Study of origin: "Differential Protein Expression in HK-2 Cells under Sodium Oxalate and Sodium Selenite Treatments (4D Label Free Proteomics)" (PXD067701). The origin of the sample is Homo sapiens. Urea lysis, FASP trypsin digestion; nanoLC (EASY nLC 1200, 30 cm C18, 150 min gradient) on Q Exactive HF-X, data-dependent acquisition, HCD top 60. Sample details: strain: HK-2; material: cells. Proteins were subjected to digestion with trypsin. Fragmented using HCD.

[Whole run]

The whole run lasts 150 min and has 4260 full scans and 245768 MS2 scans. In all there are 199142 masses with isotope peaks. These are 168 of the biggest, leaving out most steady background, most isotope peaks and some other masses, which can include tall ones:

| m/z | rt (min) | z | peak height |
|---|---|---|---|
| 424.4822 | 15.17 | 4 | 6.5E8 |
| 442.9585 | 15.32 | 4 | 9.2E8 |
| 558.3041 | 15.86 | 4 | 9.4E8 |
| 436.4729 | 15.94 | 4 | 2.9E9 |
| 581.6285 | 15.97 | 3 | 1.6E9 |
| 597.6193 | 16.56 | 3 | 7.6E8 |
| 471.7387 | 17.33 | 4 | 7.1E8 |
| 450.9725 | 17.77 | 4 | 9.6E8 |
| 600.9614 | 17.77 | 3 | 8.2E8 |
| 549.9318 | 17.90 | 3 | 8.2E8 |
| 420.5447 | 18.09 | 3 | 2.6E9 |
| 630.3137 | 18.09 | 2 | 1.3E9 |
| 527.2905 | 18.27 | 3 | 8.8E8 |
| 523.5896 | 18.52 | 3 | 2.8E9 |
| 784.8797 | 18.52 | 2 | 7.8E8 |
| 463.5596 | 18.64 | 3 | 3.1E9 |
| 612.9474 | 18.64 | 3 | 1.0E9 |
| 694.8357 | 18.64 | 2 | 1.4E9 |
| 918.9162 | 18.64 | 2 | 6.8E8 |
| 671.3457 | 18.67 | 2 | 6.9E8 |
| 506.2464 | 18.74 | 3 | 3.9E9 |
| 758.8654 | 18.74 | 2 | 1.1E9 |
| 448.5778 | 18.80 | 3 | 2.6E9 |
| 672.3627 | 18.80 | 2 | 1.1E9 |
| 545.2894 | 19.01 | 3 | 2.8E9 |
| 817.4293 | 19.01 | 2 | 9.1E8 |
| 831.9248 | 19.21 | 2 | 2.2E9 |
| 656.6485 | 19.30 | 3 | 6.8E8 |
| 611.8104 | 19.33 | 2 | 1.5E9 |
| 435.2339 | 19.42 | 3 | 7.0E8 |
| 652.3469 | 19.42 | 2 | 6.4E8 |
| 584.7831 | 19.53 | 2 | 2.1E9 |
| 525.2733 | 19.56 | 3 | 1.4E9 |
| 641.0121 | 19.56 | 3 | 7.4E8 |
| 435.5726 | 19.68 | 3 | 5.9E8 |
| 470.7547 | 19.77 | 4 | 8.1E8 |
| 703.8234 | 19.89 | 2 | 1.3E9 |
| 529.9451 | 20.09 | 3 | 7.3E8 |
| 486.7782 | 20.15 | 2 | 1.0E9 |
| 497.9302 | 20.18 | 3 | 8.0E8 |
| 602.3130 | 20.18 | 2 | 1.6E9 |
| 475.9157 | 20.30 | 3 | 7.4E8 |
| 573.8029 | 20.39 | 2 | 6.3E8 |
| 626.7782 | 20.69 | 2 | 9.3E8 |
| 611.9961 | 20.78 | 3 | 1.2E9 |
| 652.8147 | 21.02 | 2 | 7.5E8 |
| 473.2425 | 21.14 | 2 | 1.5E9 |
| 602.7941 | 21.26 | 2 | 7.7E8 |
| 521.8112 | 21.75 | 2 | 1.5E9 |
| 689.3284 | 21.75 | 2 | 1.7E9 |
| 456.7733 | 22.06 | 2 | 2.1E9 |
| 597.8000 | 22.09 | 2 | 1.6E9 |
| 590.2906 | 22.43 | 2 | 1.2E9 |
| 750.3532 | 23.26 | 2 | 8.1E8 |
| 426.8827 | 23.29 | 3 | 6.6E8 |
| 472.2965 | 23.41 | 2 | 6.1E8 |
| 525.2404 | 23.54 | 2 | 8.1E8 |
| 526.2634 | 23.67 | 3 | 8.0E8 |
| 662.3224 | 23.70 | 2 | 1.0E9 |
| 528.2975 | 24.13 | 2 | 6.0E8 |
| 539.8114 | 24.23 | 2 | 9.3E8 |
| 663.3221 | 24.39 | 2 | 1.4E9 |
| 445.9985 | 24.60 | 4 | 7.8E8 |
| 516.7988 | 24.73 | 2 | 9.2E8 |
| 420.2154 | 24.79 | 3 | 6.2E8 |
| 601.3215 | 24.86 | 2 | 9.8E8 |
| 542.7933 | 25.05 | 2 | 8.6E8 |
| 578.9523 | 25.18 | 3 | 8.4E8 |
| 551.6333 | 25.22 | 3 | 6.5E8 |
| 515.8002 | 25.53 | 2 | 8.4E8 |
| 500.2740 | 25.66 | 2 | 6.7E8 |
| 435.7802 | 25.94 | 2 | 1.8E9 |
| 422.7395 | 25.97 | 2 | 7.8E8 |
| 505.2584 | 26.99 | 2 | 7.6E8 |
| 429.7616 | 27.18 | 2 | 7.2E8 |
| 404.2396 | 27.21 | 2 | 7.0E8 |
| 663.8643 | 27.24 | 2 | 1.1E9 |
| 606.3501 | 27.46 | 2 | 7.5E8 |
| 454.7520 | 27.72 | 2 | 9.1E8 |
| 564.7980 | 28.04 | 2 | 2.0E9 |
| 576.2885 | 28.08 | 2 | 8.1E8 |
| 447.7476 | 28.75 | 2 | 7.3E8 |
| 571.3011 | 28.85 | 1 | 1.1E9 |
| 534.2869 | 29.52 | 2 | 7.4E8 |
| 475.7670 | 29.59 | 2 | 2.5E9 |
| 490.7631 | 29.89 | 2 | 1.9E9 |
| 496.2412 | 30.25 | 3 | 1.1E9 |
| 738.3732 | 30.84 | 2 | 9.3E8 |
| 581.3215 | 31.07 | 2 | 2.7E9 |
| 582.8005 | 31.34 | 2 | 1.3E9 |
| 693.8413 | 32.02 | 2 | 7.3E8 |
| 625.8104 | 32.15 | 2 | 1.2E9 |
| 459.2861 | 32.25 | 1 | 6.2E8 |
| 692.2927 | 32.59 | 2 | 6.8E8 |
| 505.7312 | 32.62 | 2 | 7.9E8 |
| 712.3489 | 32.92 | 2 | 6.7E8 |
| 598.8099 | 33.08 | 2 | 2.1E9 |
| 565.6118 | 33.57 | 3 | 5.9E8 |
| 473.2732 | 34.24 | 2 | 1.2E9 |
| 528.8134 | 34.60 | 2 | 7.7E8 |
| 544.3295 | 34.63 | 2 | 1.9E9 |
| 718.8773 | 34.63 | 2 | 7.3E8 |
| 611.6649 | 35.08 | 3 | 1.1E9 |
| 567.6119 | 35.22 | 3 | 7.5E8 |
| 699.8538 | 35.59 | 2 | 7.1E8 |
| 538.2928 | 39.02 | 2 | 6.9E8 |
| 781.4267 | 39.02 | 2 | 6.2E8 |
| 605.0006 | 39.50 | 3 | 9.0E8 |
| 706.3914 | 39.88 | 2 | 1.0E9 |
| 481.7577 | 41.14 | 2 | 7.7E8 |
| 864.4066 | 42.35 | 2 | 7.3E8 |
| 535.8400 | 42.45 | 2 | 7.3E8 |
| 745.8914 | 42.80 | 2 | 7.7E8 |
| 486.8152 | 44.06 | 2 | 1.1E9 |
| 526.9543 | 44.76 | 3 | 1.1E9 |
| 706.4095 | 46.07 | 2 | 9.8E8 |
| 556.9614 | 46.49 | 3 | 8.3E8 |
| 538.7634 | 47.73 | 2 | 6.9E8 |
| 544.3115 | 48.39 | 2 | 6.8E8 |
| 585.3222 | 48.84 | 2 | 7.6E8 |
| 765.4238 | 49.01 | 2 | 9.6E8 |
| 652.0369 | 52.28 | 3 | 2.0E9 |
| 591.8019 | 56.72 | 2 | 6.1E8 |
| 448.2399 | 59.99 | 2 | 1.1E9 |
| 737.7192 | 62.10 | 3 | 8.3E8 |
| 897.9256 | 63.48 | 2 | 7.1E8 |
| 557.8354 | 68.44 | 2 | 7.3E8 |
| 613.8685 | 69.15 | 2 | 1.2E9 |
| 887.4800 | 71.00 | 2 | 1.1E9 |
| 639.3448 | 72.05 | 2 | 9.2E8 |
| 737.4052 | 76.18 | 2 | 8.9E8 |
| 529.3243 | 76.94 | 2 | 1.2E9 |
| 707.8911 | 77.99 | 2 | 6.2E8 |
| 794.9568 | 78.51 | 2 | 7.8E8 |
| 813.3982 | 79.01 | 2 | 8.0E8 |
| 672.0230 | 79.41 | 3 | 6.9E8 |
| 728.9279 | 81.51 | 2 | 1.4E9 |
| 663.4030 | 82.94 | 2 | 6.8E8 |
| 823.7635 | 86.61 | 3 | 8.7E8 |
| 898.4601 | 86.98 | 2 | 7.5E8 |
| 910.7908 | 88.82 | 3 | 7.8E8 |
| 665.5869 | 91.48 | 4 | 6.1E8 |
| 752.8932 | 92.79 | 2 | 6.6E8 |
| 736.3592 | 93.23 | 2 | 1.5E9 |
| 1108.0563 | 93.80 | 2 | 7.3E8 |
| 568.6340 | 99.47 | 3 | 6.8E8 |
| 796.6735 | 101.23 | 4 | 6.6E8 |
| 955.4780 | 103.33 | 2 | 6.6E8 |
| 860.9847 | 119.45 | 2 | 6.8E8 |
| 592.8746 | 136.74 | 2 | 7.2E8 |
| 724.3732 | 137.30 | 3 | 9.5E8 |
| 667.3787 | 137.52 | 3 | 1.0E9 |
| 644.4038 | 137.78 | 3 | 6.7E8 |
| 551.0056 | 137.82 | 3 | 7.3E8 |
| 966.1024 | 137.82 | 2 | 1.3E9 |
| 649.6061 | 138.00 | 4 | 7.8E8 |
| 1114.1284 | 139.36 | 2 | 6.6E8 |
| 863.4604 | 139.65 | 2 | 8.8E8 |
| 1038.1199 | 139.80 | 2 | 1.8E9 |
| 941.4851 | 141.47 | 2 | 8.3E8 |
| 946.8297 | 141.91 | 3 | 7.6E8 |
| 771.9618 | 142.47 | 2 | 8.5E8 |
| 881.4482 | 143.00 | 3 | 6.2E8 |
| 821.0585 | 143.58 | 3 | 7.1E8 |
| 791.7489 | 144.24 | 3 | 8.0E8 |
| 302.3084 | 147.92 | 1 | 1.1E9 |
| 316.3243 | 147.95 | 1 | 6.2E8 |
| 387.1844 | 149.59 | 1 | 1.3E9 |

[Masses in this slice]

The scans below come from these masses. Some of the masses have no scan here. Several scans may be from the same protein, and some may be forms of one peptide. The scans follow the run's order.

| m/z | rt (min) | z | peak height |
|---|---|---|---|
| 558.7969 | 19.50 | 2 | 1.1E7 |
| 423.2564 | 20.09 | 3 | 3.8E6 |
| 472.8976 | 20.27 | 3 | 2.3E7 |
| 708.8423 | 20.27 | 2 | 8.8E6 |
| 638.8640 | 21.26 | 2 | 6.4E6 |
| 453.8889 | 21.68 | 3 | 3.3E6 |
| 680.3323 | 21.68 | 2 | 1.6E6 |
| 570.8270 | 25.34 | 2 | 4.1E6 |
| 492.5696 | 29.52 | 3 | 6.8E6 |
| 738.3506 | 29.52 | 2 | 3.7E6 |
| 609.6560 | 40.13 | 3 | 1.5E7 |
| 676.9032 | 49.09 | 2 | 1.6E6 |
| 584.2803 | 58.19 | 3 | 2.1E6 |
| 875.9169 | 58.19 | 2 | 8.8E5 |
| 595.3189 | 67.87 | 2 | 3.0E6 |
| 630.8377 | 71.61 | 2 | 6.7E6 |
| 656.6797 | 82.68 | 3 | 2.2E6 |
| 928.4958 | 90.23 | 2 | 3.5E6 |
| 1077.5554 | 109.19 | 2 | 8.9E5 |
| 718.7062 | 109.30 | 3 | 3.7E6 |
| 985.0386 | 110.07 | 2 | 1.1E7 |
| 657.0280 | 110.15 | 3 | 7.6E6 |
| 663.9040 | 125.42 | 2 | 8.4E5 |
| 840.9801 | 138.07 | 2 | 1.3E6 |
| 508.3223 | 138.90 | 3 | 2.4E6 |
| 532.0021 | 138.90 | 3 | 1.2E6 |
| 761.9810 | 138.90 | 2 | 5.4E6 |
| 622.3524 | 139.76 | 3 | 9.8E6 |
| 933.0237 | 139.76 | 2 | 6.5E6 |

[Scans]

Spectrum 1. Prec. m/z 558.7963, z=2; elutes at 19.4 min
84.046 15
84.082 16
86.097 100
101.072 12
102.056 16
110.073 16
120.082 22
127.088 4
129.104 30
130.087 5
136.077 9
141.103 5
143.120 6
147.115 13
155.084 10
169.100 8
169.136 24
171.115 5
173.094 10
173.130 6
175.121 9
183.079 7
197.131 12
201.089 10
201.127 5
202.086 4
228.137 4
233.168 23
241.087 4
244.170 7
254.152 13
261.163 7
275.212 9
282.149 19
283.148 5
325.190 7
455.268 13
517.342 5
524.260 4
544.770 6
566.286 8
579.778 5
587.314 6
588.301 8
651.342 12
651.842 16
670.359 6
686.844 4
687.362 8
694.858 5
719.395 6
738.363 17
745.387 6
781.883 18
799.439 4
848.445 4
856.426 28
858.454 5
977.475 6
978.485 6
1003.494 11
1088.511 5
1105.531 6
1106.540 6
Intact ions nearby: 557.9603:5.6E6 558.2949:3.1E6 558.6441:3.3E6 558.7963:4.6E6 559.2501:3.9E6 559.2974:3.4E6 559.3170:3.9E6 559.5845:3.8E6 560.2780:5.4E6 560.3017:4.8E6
Proposed peptides: {"IFGESQPNPK": 0.99}
From: Electrogenic aspartate/glutamate antiporter SLC25A13, mitochondrial (SLC25A13, Q9UJS0)
Matched peaks:
mz,ion
147.115,y1
244.170,y2
455.268,y4
670.359,y6
856.426,y8
1003.494,y9
261.163,b2
129.104,y1-H2O
130.087,y1-NH3
233.168,a2
84.046,Imm-E-H2O
84.082,Imm-K-NH3
86.097,Imm-L/I
101.072,Imm-Q
102.056,Imm-E
120.082,Imm-F

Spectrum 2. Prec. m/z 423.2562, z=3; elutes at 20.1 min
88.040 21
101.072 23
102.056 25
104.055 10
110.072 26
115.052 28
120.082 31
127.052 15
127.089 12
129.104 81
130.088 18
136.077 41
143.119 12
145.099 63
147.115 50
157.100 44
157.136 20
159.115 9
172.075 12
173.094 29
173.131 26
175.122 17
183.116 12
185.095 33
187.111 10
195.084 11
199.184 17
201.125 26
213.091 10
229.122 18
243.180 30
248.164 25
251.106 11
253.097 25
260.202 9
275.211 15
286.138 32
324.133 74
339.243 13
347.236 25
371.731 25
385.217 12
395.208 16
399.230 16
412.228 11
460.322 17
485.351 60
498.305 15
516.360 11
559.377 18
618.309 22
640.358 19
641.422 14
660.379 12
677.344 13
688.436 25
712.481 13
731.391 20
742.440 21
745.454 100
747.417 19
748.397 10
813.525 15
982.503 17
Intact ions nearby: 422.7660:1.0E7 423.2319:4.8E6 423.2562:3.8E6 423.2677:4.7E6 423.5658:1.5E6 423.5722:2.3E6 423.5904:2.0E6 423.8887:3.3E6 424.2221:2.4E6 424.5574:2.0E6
Proposed peptides: {"GGGPSVTAGVPLKK": 0.99}
From: Monofunctional C1-tetrahydrofolate synthase, mitochondrial (MTHFD1L, Q6UB35)
Matched peaks:
mz,ion
147.115,y1
275.211,y2
485.351,y4
243.180,y4²⁺
712.481,y7
813.525,y8
115.052,b2
172.075,b3
129.104,y1-H2O
130.088,y1-NH3

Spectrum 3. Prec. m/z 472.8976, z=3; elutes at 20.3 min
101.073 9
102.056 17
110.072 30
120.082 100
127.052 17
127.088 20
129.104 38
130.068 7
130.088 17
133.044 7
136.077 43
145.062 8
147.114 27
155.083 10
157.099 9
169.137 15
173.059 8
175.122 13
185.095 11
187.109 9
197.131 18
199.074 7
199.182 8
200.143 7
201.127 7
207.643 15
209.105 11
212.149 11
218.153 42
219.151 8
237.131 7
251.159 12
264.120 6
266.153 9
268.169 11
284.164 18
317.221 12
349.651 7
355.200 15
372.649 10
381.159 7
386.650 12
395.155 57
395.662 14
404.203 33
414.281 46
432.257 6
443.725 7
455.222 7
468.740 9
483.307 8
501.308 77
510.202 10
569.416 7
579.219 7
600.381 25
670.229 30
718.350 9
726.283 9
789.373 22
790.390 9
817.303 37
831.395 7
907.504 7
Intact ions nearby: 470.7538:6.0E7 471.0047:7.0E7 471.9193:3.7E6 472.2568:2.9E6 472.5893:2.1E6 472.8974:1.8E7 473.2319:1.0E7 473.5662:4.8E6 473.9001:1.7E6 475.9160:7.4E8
Proposed peptides: {"GDAHEC(cam)FVSPVAK": 0.99}
From: Monofunctional C1-tetrahydrofolate synthase, mitochondrial (MTHFD1L, Q6UB35)
Matched peaks:
mz,ion
147.114,y1
218.153,y2
317.221,y3
414.281,y4
207.643,y4²⁺
501.308,y5
251.159,y5²⁺
600.381,y6
173.059,b2
381.159,b4
510.202,b5
670.229,b6
817.303,b7
129.104,y1-H2O
130.088,y1-NH3
200.143,y2-H2O
201.127,y2-NH3
145.062,a2
157.099,int(SP-CO)
169.137,int(PV-CO)
185.095,int(SP)
187.109,int(VS)
197.131,int(PV)
209.105,int(AH)
266.153,int(VSP-H2O)
268.169,int(PVA)
284.164,int(VSP)
355.200,int(SPVA)
102.056,Imm-E
110.072,Imm-H
120.082,Imm-F
133.044,Imm-C(cam)

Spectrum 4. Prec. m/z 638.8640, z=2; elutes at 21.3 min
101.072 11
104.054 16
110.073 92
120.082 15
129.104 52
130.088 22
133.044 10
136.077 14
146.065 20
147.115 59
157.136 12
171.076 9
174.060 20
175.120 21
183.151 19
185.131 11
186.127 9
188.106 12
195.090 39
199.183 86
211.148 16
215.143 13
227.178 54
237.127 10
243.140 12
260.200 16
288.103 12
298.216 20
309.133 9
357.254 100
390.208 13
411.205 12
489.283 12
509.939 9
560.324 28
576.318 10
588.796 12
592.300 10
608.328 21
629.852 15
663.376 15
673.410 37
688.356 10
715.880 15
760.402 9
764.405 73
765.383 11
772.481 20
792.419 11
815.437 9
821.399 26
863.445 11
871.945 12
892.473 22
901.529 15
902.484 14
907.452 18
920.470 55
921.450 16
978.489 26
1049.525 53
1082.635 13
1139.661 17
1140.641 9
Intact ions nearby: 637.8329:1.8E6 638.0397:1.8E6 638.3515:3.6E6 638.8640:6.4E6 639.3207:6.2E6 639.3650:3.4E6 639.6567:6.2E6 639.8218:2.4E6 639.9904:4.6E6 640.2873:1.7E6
Proposed peptides: {"HGGGPSVTAGVPLK": 0.99}
From: Monofunctional C1-tetrahydrofolate synthase, mitochondrial (MTHFD1L, Q6UB35)
Matched peaks:
mz,ion
147.115,y1
260.200,y2
357.254,y3
1082.635,y12
1139.661,y13
195.090,b2
309.133,b4
821.399,b10
411.205,b10²⁺
920.470,b11
129.104,y1-H2O
130.088,y1-NH3
892.473,a11
629.852,p-H2O²⁺
110.073,Imm-H

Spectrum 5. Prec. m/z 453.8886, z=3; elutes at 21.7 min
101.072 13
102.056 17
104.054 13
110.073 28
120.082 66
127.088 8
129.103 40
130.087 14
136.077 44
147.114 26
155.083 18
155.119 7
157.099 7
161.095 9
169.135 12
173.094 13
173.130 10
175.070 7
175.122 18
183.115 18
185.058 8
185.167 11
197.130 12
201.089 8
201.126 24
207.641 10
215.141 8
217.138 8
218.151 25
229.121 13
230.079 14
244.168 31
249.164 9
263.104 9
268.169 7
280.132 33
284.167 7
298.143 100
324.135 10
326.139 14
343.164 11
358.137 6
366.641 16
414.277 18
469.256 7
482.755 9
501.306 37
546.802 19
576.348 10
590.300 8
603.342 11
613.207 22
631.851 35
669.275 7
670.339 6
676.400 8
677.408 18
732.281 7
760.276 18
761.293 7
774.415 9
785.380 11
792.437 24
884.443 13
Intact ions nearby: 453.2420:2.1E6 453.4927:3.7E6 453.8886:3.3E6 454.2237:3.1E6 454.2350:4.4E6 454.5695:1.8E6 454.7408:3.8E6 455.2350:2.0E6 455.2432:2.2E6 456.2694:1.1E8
Against scan 3, this peptide measures about 57.03 Da lighter. The peaks in common include scan 3's y1, y2, y4, y4²⁺ and y5. Moved by the same mass: scan 3's b4 to 324.135 (b3 here), b6 to 613.207 (b5 here), b7 to 760.276 (b6 here).
Proposed peptides: {"DAHEC(cam)FVSPVAK": 0.99}
From: Monofunctional C1-tetrahydrofolate synthase, mitochondrial (MTHFD1L, Q6UB35)
Matched peaks:
mz,ion
147.114,y1
218.151,y2
414.277,y4
207.641,y4²⁺
501.306,y5
324.135,b3
613.207,b5
760.276,b6
129.103,y1-H2O
130.087,y1-NH3
201.126,y2-NH3
732.281,a6
268.169,int(PVA)
102.056,Imm-E
110.073,Imm-H
120.082,Imm-F

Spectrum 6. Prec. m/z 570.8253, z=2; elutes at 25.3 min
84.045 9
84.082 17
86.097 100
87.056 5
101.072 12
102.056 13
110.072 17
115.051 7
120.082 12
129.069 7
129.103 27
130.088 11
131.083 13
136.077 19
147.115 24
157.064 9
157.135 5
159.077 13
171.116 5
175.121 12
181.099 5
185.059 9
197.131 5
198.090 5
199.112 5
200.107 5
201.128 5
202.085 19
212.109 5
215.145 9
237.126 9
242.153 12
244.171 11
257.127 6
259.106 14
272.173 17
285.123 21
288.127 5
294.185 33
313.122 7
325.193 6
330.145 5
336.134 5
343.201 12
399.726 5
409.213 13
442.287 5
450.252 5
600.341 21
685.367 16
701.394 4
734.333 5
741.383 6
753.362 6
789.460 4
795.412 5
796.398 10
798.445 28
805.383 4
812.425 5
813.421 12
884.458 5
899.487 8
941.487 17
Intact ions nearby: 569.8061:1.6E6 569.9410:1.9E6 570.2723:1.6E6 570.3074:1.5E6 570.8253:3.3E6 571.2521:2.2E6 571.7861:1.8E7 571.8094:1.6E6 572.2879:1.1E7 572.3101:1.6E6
Proposed peptides: {"AGITPTPLGEGK": 0.85, "something else": 0.15}
From: Monofunctional C1-tetrahydrofolate synthase, mitochondrial (MTHFD1L, Q6UB35)
Matched peaks:
mz,ion
147.115,y1
600.341,y6
701.394,y7
798.445,y8
399.726,y8²⁺
899.487,y9
450.252,y9²⁺
129.069,b2
242.153,b3
343.201,b4
129.103,y1-H2O
130.088,y1-NH3
325.193,b4-H2O
101.072,a2
84.045,Imm-E-H2O
84.082,Imm-K-NH3
86.097,Imm-L/I
102.056,Imm-E

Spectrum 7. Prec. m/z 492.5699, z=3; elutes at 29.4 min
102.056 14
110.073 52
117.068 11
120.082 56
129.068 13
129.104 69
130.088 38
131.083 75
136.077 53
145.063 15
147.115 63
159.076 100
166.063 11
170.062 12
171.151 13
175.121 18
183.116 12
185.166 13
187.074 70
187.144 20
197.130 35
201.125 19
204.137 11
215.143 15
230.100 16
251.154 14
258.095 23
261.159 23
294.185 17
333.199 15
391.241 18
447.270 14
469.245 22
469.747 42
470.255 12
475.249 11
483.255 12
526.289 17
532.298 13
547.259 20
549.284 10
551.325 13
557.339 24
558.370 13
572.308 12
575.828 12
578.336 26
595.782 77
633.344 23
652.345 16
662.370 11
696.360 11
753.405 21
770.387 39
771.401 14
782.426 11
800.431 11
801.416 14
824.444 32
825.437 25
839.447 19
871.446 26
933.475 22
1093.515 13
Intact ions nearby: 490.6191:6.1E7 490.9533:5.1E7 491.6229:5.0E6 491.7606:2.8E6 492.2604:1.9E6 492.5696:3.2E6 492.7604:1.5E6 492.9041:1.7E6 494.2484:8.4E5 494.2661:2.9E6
Proposed peptides: {"DAVPC(cam)YHWSVGGK": 0.99}
From: Monofunctional C1-tetrahydrofolate synthase, mitochondrial (MTHFD1L, Q6UB35)
Matched peaks:
mz,ion
147.115,y1
204.137,y2
261.159,y3
131.083,y3²⁺
633.344,y6
933.475,y8
547.259,y9²⁺
595.782,y10²⁺
187.074,b2
129.104,y1-H2O
130.088,y1-NH3
159.076,a2
197.130,int(VP)
230.100,int(PC(cam)-CO)
258.095,int(PC(cam))
110.073,Imm-H
136.077,Imm-Y

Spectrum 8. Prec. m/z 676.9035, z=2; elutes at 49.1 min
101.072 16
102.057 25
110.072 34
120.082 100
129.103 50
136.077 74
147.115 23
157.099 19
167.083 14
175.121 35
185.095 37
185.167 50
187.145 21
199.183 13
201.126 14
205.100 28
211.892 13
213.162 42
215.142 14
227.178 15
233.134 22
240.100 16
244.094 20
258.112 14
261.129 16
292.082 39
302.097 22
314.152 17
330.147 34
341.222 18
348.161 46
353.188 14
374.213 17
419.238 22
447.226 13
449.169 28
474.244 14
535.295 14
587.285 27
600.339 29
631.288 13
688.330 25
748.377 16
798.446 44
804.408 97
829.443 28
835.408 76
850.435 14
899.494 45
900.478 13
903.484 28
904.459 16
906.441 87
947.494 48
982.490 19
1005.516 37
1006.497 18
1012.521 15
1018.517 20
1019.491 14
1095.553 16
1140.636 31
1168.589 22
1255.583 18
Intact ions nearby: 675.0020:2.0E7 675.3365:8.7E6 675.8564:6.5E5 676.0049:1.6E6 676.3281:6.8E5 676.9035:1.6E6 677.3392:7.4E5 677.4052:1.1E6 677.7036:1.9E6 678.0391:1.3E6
Against scan 6, the neutral mass is about 212.16 Da heavier. Recurring here: that scan's y1, y6, y8 and y9. Moved by the same mass: scan 6's b2 to 341.222 (b4 here).
Proposed peptides: {"LVAGITPTPLGEGK": 0.99}
From: Monofunctional C1-tetrahydrofolate synthase, mitochondrial (MTHFD1L, Q6UB35)
Matched peaks:
mz,ion
147.115,y1
600.339,y6
798.446,y8
899.494,y9
535.295,y11²⁺
1140.636,y12
213.162,b2
341.222,b4
129.103,y1-H2O
185.167,a2
102.057,Imm-E

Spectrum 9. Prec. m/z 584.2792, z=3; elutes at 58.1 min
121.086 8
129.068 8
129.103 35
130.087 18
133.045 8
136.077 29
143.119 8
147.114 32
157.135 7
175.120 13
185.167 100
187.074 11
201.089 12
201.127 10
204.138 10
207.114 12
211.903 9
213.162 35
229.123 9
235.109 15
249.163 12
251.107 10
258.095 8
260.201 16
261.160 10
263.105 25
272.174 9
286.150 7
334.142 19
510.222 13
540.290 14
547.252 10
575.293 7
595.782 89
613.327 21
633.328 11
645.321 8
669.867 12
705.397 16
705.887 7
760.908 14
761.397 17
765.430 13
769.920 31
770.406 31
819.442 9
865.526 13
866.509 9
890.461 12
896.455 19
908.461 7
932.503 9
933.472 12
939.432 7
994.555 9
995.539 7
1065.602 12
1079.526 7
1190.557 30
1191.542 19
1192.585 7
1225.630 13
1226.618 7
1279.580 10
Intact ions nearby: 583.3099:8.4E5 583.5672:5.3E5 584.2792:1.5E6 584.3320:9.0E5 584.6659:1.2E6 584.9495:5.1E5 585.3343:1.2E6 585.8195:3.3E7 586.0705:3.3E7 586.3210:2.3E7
Against scan 7, the neutral mass is about 275.13 Da heavier. Shared peaks include scan 7's y1, y2, y3, y8, y9²⁺ and y10²⁺.
Proposed peptides: {"GAFDAVPC(cam)YHWSVGGK": 0.99}
From: Monofunctional C1-tetrahydrofolate synthase, mitochondrial (MTHFD1L, Q6UB35)
Matched peaks:
mz,ion
147.114,y1
204.138,y2
261.160,y3
770.406,y7
933.472,y8
547.252,y9²⁺
1190.557,y10
595.782,y10²⁺
645.321,y11²⁺
129.068,b2
129.103,y1-H2O
130.087,y1-NH3
334.142,int(AFD)
133.045,Imm-C(cam)
136.077,Imm-Y

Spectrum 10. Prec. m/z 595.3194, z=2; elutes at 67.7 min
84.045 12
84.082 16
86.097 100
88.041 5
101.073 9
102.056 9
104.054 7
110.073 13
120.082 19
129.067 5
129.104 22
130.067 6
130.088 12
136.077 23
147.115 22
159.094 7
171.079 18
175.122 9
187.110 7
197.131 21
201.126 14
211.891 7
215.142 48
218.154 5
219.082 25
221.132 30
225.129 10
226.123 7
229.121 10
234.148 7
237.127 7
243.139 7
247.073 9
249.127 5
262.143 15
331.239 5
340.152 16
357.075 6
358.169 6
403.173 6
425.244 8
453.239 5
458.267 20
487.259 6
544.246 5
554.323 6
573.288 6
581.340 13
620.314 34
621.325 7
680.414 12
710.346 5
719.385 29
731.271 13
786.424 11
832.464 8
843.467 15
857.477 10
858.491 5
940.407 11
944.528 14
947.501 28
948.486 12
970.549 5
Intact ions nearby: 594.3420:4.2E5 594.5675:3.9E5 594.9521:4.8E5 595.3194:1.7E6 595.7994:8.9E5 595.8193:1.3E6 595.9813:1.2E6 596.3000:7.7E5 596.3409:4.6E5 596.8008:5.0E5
Proposed peptides: {"EIDLVC(cam)ELAK": 0.99}
From: Monofunctional C1-tetrahydrofolate synthase, mitochondrial (MTHFD1L, Q6UB35)
Matched peaks:
mz,ion
147.115,y1
218.154,y2
331.239,y3
620.314,y5
719.385,y6
832.464,y7
947.501,y8
243.139,b2
358.169,b3
129.104,y1-H2O
130.088,y1-NH3
201.126,y2-NH3
225.129,b2-H2O
340.152,b3-H2O
453.239,b4-H2O
102.056,a1
215.142,a2
403.173,int(C(cam)EL)
84.045,Imm-E-H2O
84.082,Imm-K-NH3
86.097,Imm-L/I
88.041,Imm-D

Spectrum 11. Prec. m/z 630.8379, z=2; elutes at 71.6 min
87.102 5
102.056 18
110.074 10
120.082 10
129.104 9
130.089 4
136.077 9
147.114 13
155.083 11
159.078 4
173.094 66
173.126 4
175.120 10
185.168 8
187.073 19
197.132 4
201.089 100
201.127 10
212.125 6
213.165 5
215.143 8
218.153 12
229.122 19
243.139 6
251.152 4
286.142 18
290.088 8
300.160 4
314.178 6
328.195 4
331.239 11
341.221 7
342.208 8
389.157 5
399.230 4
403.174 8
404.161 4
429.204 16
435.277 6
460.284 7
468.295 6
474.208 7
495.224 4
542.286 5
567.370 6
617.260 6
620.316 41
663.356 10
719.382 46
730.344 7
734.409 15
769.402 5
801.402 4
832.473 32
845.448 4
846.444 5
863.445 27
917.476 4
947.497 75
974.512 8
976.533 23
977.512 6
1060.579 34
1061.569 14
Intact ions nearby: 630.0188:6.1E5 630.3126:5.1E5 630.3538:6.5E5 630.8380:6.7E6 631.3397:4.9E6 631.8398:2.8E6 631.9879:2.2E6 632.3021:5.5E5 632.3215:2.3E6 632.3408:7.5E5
Against scan 10, this peptide measures about 71.04 Da heavier. The peaks in common include that scan's y1, y2, y3, y5, y6, y7 and y8. Moved by the same mass: that scan's b2 to 314.178 (b3 here), b3 to 429.204 (b4 here).
Proposed peptides: {"AEIDLVC(cam)ELAK": 0.99}
From: Monofunctional C1-tetrahydrofolate synthase, mitochondrial (MTHFD1L, Q6UB35)
Matched peaks:
mz,ion
147.114,y1
218.153,y2
331.239,y3
460.284,y4
620.316,y5
719.382,y6
832.473,y7
947.497,y8
1060.579,y9
201.089,b2
314.178,b3
429.204,b4
542.286,b5
801.402,b7
129.104,y1-H2O
130.089,y1-NH3
201.127,y2-NH3
173.094,a2
215.143,int(EI-CO)
229.122,int(ID)
243.139,int(EI)
342.208,int(IDL)
389.157,int(VC(cam)E)
474.208,int(C(cam)ELA)
102.056,Imm-E

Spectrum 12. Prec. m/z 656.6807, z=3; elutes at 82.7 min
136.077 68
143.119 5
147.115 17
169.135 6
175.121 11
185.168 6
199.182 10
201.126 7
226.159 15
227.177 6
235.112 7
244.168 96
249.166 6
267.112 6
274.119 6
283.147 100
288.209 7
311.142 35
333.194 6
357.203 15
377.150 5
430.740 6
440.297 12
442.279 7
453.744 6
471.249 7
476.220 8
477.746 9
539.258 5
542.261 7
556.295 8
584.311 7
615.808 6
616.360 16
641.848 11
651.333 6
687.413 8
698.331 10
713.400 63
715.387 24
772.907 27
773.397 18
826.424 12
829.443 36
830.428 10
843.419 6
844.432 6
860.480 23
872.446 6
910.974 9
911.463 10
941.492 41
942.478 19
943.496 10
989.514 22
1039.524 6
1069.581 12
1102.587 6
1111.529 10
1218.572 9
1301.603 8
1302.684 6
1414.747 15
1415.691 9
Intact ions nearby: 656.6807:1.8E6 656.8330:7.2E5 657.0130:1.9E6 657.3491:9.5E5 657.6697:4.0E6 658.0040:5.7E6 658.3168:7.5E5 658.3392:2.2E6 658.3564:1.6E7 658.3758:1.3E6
Proposed peptides: {"FYIDFGGVKPMGSEPVPK": 0.99}
From: Electrogenic aspartate/glutamate antiporter SLC25A13, mitochondrial (SLC25A13, Q9UJS0)
Matched peaks:
mz,ion
147.115,y1
244.168,y2
440.297,y4
713.400,y7
357.203,y7²⁺
844.432,y8
941.492,y9
471.249,y9²⁺
1069.581,y10
641.848,y13²⁺
715.387,y14²⁺
772.907,y15²⁺
829.443,y16²⁺
910.974,y17²⁺
311.142,b2
539.258,b4
911.463,b17²⁺
226.159,y2-H2O
826.424,y8-H2O
283.147,a2
377.150,int(DFGG)
136.077,Imm-Y

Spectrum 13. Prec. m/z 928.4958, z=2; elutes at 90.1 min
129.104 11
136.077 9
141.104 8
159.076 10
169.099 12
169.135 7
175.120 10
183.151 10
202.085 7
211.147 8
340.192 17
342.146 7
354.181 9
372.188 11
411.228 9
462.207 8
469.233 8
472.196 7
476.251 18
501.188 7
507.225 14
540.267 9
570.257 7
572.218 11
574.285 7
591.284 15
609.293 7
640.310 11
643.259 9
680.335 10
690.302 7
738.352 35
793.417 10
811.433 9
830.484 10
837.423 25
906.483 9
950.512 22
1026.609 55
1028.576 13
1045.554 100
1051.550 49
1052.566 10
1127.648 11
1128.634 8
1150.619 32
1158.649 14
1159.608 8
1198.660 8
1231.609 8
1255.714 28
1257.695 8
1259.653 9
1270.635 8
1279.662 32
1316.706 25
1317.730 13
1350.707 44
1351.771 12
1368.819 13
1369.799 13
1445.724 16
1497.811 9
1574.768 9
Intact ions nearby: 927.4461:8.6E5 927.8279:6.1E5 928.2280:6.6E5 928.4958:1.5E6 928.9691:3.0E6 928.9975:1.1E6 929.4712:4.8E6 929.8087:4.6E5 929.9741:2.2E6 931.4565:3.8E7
Proposed peptides: {"APLEEGTLPFNLAEAQR": 0.99}
From: Electrogenic aspartate/glutamate antiporter SLC25A13, mitochondrial (SLC25A13, Q9UJS0)
Matched peaks:
mz,ion
175.120,y1
574.285,y5
1045.554,y9
1158.649,y10
1259.653,y11
1316.706,y12
1445.724,y13
1574.768,y14
169.099,b2
411.228,b4
540.267,b5
811.433,b8
680.335,b7-H2O
793.417,b8-H2O
141.104,a2
340.192,int(PLE)
469.233,int(PLEE)

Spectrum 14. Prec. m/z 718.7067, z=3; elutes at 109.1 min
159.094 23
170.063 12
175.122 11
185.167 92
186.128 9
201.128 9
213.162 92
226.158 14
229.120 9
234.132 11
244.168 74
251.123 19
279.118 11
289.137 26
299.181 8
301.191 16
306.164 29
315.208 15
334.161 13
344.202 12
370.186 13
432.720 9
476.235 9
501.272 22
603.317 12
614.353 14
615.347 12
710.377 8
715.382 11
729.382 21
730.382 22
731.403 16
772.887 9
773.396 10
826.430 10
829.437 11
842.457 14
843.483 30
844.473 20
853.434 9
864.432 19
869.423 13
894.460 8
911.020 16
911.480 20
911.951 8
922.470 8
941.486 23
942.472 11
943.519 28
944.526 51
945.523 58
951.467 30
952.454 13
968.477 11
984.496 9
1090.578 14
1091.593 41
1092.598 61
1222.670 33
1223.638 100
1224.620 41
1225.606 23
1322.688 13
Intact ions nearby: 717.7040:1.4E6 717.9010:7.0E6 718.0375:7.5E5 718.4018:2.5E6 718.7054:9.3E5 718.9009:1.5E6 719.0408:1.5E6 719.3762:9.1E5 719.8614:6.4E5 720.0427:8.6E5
Compared with scan 12, this peptide measures about 186.08 Da heavier. Recurring here: scan 12's y2, y9, y14²⁺ and y16²⁺.
Proposed peptides: {"WFYIDFGGVKPMGSEPVPK": 0.90}
From: Electrogenic aspartate/glutamate antiporter SLC25A13, mitochondrial (SLC25A13, Q9UJS0)
Matched peaks:
mz,ion
244.168,y2
941.486,y9
715.382,y14²⁺
772.887,y15²⁺
829.437,y16²⁺
984.496,y18²⁺
334.161,b2
226.158,y2-H2O
306.164,a2
159.094,Imm-W
Further peaks fit a co-eluting peptide: IVMFTIDIGEAPK, charge 2, m/z 717.40; its peaks: b2 213.162, b3 344.202, y5 501.272, y6 614.353, y7 729.382, y9 943.519, y10 1090.578

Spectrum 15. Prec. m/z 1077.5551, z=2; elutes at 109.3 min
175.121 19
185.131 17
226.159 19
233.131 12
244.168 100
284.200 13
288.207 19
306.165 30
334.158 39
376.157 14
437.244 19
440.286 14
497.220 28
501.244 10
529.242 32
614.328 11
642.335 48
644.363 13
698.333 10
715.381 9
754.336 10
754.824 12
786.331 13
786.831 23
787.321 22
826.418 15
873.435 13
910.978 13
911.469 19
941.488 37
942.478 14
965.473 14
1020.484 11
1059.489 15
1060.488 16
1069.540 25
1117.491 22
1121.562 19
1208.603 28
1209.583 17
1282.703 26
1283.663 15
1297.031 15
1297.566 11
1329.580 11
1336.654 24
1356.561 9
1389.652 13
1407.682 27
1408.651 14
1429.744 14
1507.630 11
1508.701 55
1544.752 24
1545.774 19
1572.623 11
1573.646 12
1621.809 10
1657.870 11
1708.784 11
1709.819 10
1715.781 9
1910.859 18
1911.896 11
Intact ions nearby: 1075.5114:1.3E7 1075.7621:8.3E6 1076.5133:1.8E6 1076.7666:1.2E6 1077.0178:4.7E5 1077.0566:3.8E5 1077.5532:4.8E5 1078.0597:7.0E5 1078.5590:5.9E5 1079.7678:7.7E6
The same neutral mass as scan 14, at another charge and at about the same time. The peaks in common include scan 14's b2, y2, y9 and y14²⁺.
Proposed peptides: {"WFYIDFGGVKPMGSEPVPK": 0.90}
From: Electrogenic aspartate/glutamate antiporter SLC25A13, mitochondrial (SLC25A13, Q9UJS0)
Matched peaks:
mz,ion
244.168,y2
440.286,y4
941.488,y9
1282.703,y13
1429.744,y14
715.381,y14²⁺
1544.752,y15
1657.870,y16
910.978,y17²⁺
334.158,b2
497.220,b3
826.418,y8-H2O
306.165,a2

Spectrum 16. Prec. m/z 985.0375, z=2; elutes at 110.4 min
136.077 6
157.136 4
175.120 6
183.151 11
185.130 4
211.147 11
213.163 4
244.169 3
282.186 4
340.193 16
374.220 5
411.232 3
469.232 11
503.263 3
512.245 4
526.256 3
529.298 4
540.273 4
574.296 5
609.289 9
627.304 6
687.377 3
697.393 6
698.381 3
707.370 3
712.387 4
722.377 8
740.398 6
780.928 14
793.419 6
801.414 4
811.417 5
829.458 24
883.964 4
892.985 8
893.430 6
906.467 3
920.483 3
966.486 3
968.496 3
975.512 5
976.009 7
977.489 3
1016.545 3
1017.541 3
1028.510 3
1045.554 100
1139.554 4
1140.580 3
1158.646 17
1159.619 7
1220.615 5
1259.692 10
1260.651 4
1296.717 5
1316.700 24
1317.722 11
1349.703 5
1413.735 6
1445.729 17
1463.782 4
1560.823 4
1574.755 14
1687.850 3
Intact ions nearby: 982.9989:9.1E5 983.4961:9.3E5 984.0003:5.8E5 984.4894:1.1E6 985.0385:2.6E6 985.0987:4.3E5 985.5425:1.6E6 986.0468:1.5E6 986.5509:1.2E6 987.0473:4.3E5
Against scan 13, this peptide measures about 113.08 Da heavier. Shared peaks include scan 13's y1, y5, y9, y10, y12, y13 and y14. Moved by the same mass: scan 13's b2 to 282.186 (b3 here).
Proposed peptides: {"IAPLEEGTLPFNLAEAQR": 0.99}
From: Electrogenic aspartate/glutamate antiporter SLC25A13, mitochondrial (SLC25A13, Q9UJS0)
Matched peaks:
mz,ion
175.120,y1
374.220,y3
503.263,y4
574.296,y5
687.377,y6
801.414,y7
1045.554,y9
1158.646,y10
1259.692,y11
1316.700,y12
1445.729,y13
1574.755,y14
1687.850,y15
185.130,b2
282.186,b3
811.417,b8
1028.510,y9-NH3
883.964,y16-H2O²⁺
793.419,b8-H2O
157.136,a2
976.009,p-H2O²⁺
183.151,int(PL-CO)
211.147,int(PL)
469.232,int(PLEE)
526.256,int(PLEEG)
627.304,int(PLEEGT)

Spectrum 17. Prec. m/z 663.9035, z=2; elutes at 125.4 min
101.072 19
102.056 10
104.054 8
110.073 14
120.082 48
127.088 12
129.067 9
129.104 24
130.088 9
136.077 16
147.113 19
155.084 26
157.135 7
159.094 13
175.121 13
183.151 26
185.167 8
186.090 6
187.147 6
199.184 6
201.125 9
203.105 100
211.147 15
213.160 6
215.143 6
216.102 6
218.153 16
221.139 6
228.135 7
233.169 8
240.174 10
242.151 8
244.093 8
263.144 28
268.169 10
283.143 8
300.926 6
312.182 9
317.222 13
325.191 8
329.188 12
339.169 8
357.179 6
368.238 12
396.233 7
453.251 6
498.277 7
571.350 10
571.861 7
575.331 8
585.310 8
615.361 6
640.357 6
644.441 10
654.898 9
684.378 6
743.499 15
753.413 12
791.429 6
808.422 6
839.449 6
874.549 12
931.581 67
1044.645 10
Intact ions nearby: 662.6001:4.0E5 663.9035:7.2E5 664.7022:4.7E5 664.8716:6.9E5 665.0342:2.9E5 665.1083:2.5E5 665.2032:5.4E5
Proposed peptides: {"GAGPIGMVTLLVAK": 0.99}
From: Sorbitol dehydrogenase (SORD, Q00796)
Matched peaks:
mz,ion
147.113,y1
218.153,y2
317.222,y3
644.441,y6
743.499,y7
874.549,y8
931.581,y9
1044.645,y10
571.350,y11²⁺
129.067,b2
186.090,b3
283.143,b4
396.233,b5
453.251,b6
129.104,y1-H2O
130.088,y1-NH3
201.125,y2-NH3
101.072,a2
654.898,p-H2O²⁺
268.169,int(GPI)
325.191,int(GPIG)
498.277,int(PIGMV)
104.054,Imm-M

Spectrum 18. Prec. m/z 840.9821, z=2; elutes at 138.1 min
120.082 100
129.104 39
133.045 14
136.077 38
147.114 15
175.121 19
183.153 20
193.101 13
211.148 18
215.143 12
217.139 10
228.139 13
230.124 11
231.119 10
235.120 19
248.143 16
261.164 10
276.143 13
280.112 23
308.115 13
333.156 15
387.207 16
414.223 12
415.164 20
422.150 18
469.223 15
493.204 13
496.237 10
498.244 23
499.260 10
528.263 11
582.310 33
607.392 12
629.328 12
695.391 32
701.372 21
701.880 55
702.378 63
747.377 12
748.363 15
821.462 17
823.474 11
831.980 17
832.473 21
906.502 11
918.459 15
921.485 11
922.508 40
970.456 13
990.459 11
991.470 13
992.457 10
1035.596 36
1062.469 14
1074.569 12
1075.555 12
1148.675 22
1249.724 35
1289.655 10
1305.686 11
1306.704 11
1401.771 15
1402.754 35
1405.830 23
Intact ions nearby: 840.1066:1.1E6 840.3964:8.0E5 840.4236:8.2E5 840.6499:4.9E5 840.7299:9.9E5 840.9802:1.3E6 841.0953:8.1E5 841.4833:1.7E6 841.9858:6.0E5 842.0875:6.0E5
Proposed peptides: {"QFGVTLLTYELLQR": 0.99}
From: Electrogenic aspartate/glutamate antiporter SLC25A13, mitochondrial (SLC25A13, Q9UJS0)
Matched peaks:
mz,ion
175.121,y1
821.462,y6
922.508,y7
1035.596,y8
1148.675,y9
1249.724,y10
1405.830,y12
333.156,b3
414.223,b4-H2O
629.328,b6-NH3
248.143,a2
831.980,p-H2O²⁺
832.473,p-NH3²⁺
120.082,Imm-F
136.077,Imm-Y

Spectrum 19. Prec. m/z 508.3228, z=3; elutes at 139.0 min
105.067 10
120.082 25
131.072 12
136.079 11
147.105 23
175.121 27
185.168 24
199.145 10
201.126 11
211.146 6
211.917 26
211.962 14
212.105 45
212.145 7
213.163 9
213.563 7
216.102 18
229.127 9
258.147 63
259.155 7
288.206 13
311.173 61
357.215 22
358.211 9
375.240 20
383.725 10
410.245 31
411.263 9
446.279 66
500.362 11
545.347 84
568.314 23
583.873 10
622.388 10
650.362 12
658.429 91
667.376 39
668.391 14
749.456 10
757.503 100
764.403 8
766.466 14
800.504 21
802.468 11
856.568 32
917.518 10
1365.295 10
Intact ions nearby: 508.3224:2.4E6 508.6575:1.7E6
Proposed peptides: {"SGLVPNVVVLVATVR": 0.99}
From: Monofunctional C1-tetrahydrofolate synthase, mitochondrial (MTHFD1L, Q6UB35)
Matched peaks:
mz,ion
175.121,y1
375.240,y3
446.279,y4
545.347,y5
658.429,y6
757.503,y7
856.568,y8
583.873,y11²⁺
258.147,b3
357.215,b4
568.314,b6
667.376,b7
358.211,y3-NH3
650.362,b7-NH3
185.168,int(LV-CO)
199.145,int(VV)
201.126,int(TV)
212.105,int(PN)
213.163,int(LV)
311.173,int(VPN)
410.245,int(VPNV)

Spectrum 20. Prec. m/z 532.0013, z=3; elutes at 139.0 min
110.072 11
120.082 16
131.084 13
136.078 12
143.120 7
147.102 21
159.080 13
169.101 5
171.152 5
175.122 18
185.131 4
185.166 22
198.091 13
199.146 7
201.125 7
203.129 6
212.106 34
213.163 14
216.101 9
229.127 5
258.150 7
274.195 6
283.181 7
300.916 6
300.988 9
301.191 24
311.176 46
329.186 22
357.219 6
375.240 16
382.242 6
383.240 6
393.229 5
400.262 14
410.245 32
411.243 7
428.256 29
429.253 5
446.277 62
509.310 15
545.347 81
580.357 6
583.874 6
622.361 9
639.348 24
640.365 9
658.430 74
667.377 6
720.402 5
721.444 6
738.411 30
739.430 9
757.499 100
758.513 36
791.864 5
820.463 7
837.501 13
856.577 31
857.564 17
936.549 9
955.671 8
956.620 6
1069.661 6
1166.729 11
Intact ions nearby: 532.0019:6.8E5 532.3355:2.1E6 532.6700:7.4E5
Compared with scan 19, the neutral mass is about 71.04 Da heavier. The two peak together, so the shorter may have broken off the longer in the ion source. Shared peaks include scan 19's y1, y3, y4, y5, y6, y7, y8 and y11²⁺. Shifted by that mass: that scan's b3 to 329.186 (b4 here), b4 to 428.256 (b5 here), b6 to 639.348 (b7 here), b7 to 738.411 (b8 here).
Proposed peptides: {"ASGLVPNVVVLVATVR": 0.99}
From: Monofunctional C1-tetrahydrofolate synthase, mitochondrial (MTHFD1L, Q6UB35)
Matched peaks:
mz,ion
175.122,y1
274.195,y2
375.240,y3
446.277,y4
545.347,y5
658.430,y6
757.499,y7
856.577,y8
1069.661,y10
1166.729,y11
583.874,y11²⁺
159.080,b2
216.101,b3
329.186,b4
428.256,b5
639.348,b7
738.411,b8
837.501,b9
936.549,b10
357.219,y3-H2O
429.253,y4-NH3
198.091,b3-H2O
311.176,b4-H2O
410.245,b5-H2O
720.402,b8-H2O
820.463,b9-NH3
131.084,a2
301.191,a4
400.262,a5
171.152,int(VV-CO)
185.166,int(LV-CO)
199.146,int(VV)
201.125,int(TV)
212.106,int(PN)
213.163,int(LV)
509.310,int(PNVVV)

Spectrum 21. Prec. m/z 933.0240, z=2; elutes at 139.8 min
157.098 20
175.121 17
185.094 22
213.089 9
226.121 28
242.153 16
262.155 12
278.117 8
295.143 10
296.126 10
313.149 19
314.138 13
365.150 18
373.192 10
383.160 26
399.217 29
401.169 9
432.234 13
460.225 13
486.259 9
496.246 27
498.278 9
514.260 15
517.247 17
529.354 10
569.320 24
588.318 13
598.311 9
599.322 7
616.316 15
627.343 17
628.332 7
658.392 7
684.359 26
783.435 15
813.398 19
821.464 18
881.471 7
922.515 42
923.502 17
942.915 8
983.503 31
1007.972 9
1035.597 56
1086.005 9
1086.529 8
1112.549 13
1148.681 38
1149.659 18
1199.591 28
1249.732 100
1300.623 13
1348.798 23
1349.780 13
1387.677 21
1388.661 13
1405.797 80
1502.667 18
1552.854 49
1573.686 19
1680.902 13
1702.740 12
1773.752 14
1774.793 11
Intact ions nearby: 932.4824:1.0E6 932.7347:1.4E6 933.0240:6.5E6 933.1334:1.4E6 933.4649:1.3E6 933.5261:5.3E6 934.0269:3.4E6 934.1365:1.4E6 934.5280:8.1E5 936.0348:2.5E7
Relative to scan 18, this peptide measures about 184.08 Da heavier. The peaks in common include that scan's y1, y6, y7, y8, y9 and y10. Moved by the same mass: that scan's b3 to 517.247 (b5 here).
Proposed peptides: {"SPQFGVTLLTYELLQR": 0.99}
From: Electrogenic aspartate/glutamate antiporter SLC25A13, mitochondrial (SLC25A13, Q9UJS0)
Matched peaks:
mz,ion
175.121,y1
529.354,y4
658.392,y5
821.464,y6
922.515,y7
1035.597,y8
1148.681,y9
1249.732,y10
1348.798,y11
185.094,b2
313.149,b3
460.225,b4
517.247,b5
616.316,b6
295.143,b3-H2O
296.126,b3-NH3
598.311,b6-H2O
157.098,a2
588.318,a6
226.121,int(PQ)
242.153,int(LQ)
373.192,int(PQF)

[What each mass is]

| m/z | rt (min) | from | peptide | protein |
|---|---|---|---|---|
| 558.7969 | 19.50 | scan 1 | IFGESQPNPK | SLC25A13 |
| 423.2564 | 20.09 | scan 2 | GGGPSVTAGVPLKK | MTHFD1L |
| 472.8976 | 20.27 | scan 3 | GDAHEC(cam)FVSPVAK | MTHFD1L |
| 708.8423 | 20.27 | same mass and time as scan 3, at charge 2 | GDAHEC(cam)FVSPVAK | MTHFD1L |
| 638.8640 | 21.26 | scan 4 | HGGGPSVTAGVPLK | MTHFD1L |
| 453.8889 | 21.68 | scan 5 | DAHEC(cam)FVSPVAK | MTHFD1L |
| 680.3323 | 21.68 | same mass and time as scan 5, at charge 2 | DAHEC(cam)FVSPVAK | MTHFD1L |
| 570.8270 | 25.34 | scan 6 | AGITPTPLGEGK | MTHFD1L |
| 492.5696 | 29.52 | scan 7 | DAVPC(cam)YHWSVGGK | MTHFD1L |
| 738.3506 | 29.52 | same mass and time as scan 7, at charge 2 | DAVPC(cam)YHWSVGGK | MTHFD1L |
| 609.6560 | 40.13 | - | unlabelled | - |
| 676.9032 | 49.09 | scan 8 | LVAGITPTPLGEGK | MTHFD1L |
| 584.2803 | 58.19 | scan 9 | GAFDAVPC(cam)YHWSVGGK | MTHFD1L |
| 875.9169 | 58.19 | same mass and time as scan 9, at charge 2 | GAFDAVPC(cam)YHWSVGGK | MTHFD1L |
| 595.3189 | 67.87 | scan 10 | EIDLVC(cam)ELAK | MTHFD1L |
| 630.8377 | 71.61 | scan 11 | AEIDLVC(cam)ELAK | MTHFD1L |
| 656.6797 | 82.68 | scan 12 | FYIDFGGVKPMGSEPVPK | SLC25A13 |
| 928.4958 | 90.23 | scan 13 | APLEEGTLPFNLAEAQR | SLC25A13 |
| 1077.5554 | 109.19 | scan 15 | WFYIDFGGVKPMGSEPVPK | SLC25A13 |
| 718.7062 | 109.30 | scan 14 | WFYIDFGGVKPMGSEPVPK | SLC25A13 |
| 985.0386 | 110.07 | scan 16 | IAPLEEGTLPFNLAEAQR | SLC25A13 |
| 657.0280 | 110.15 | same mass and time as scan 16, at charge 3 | IAPLEEGTLPFNLAEAQR | SLC25A13 |
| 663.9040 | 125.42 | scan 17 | GAGPIGMVTLLVAK | SORD |
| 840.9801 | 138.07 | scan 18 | QFGVTLLTYELLQR | SLC25A13 |
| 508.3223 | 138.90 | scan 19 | SGLVPNVVVLVATVR | MTHFD1L |
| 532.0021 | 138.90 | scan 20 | ASGLVPNVVVLVATVR | MTHFD1L |
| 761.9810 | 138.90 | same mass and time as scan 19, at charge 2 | SGLVPNVVVLVATVR | MTHFD1L |
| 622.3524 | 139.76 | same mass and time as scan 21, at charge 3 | SPQFGVTLLTYELLQR | SLC25A13 |
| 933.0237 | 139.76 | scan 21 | SPQFGVTLLTYELLQR | SLC25A13 |

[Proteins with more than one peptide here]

- Scans 1, 12, 13, 14, 15, 16, 18 and 21: 7 peptides of Electrogenic aspartate/glutamate antiporter SLC25A13, mitochondrial (SLC25A13, Q9UJS0). These scans cover residues 47-56, 293-310 and 590-624 of its 675 residues.
- Scans 2, 3, 4, 5, 6, 7, 8, 9, 10, 11, 19 and 20: 12 peptides of Monofunctional C1-tetrahydrofolate synthase, mitochondrial (MTHFD1L, Q6UB35). These scans cover residues 193-205, 416-429, 730-745, 750-764, 808-818 and 821-836 of its 978 residues.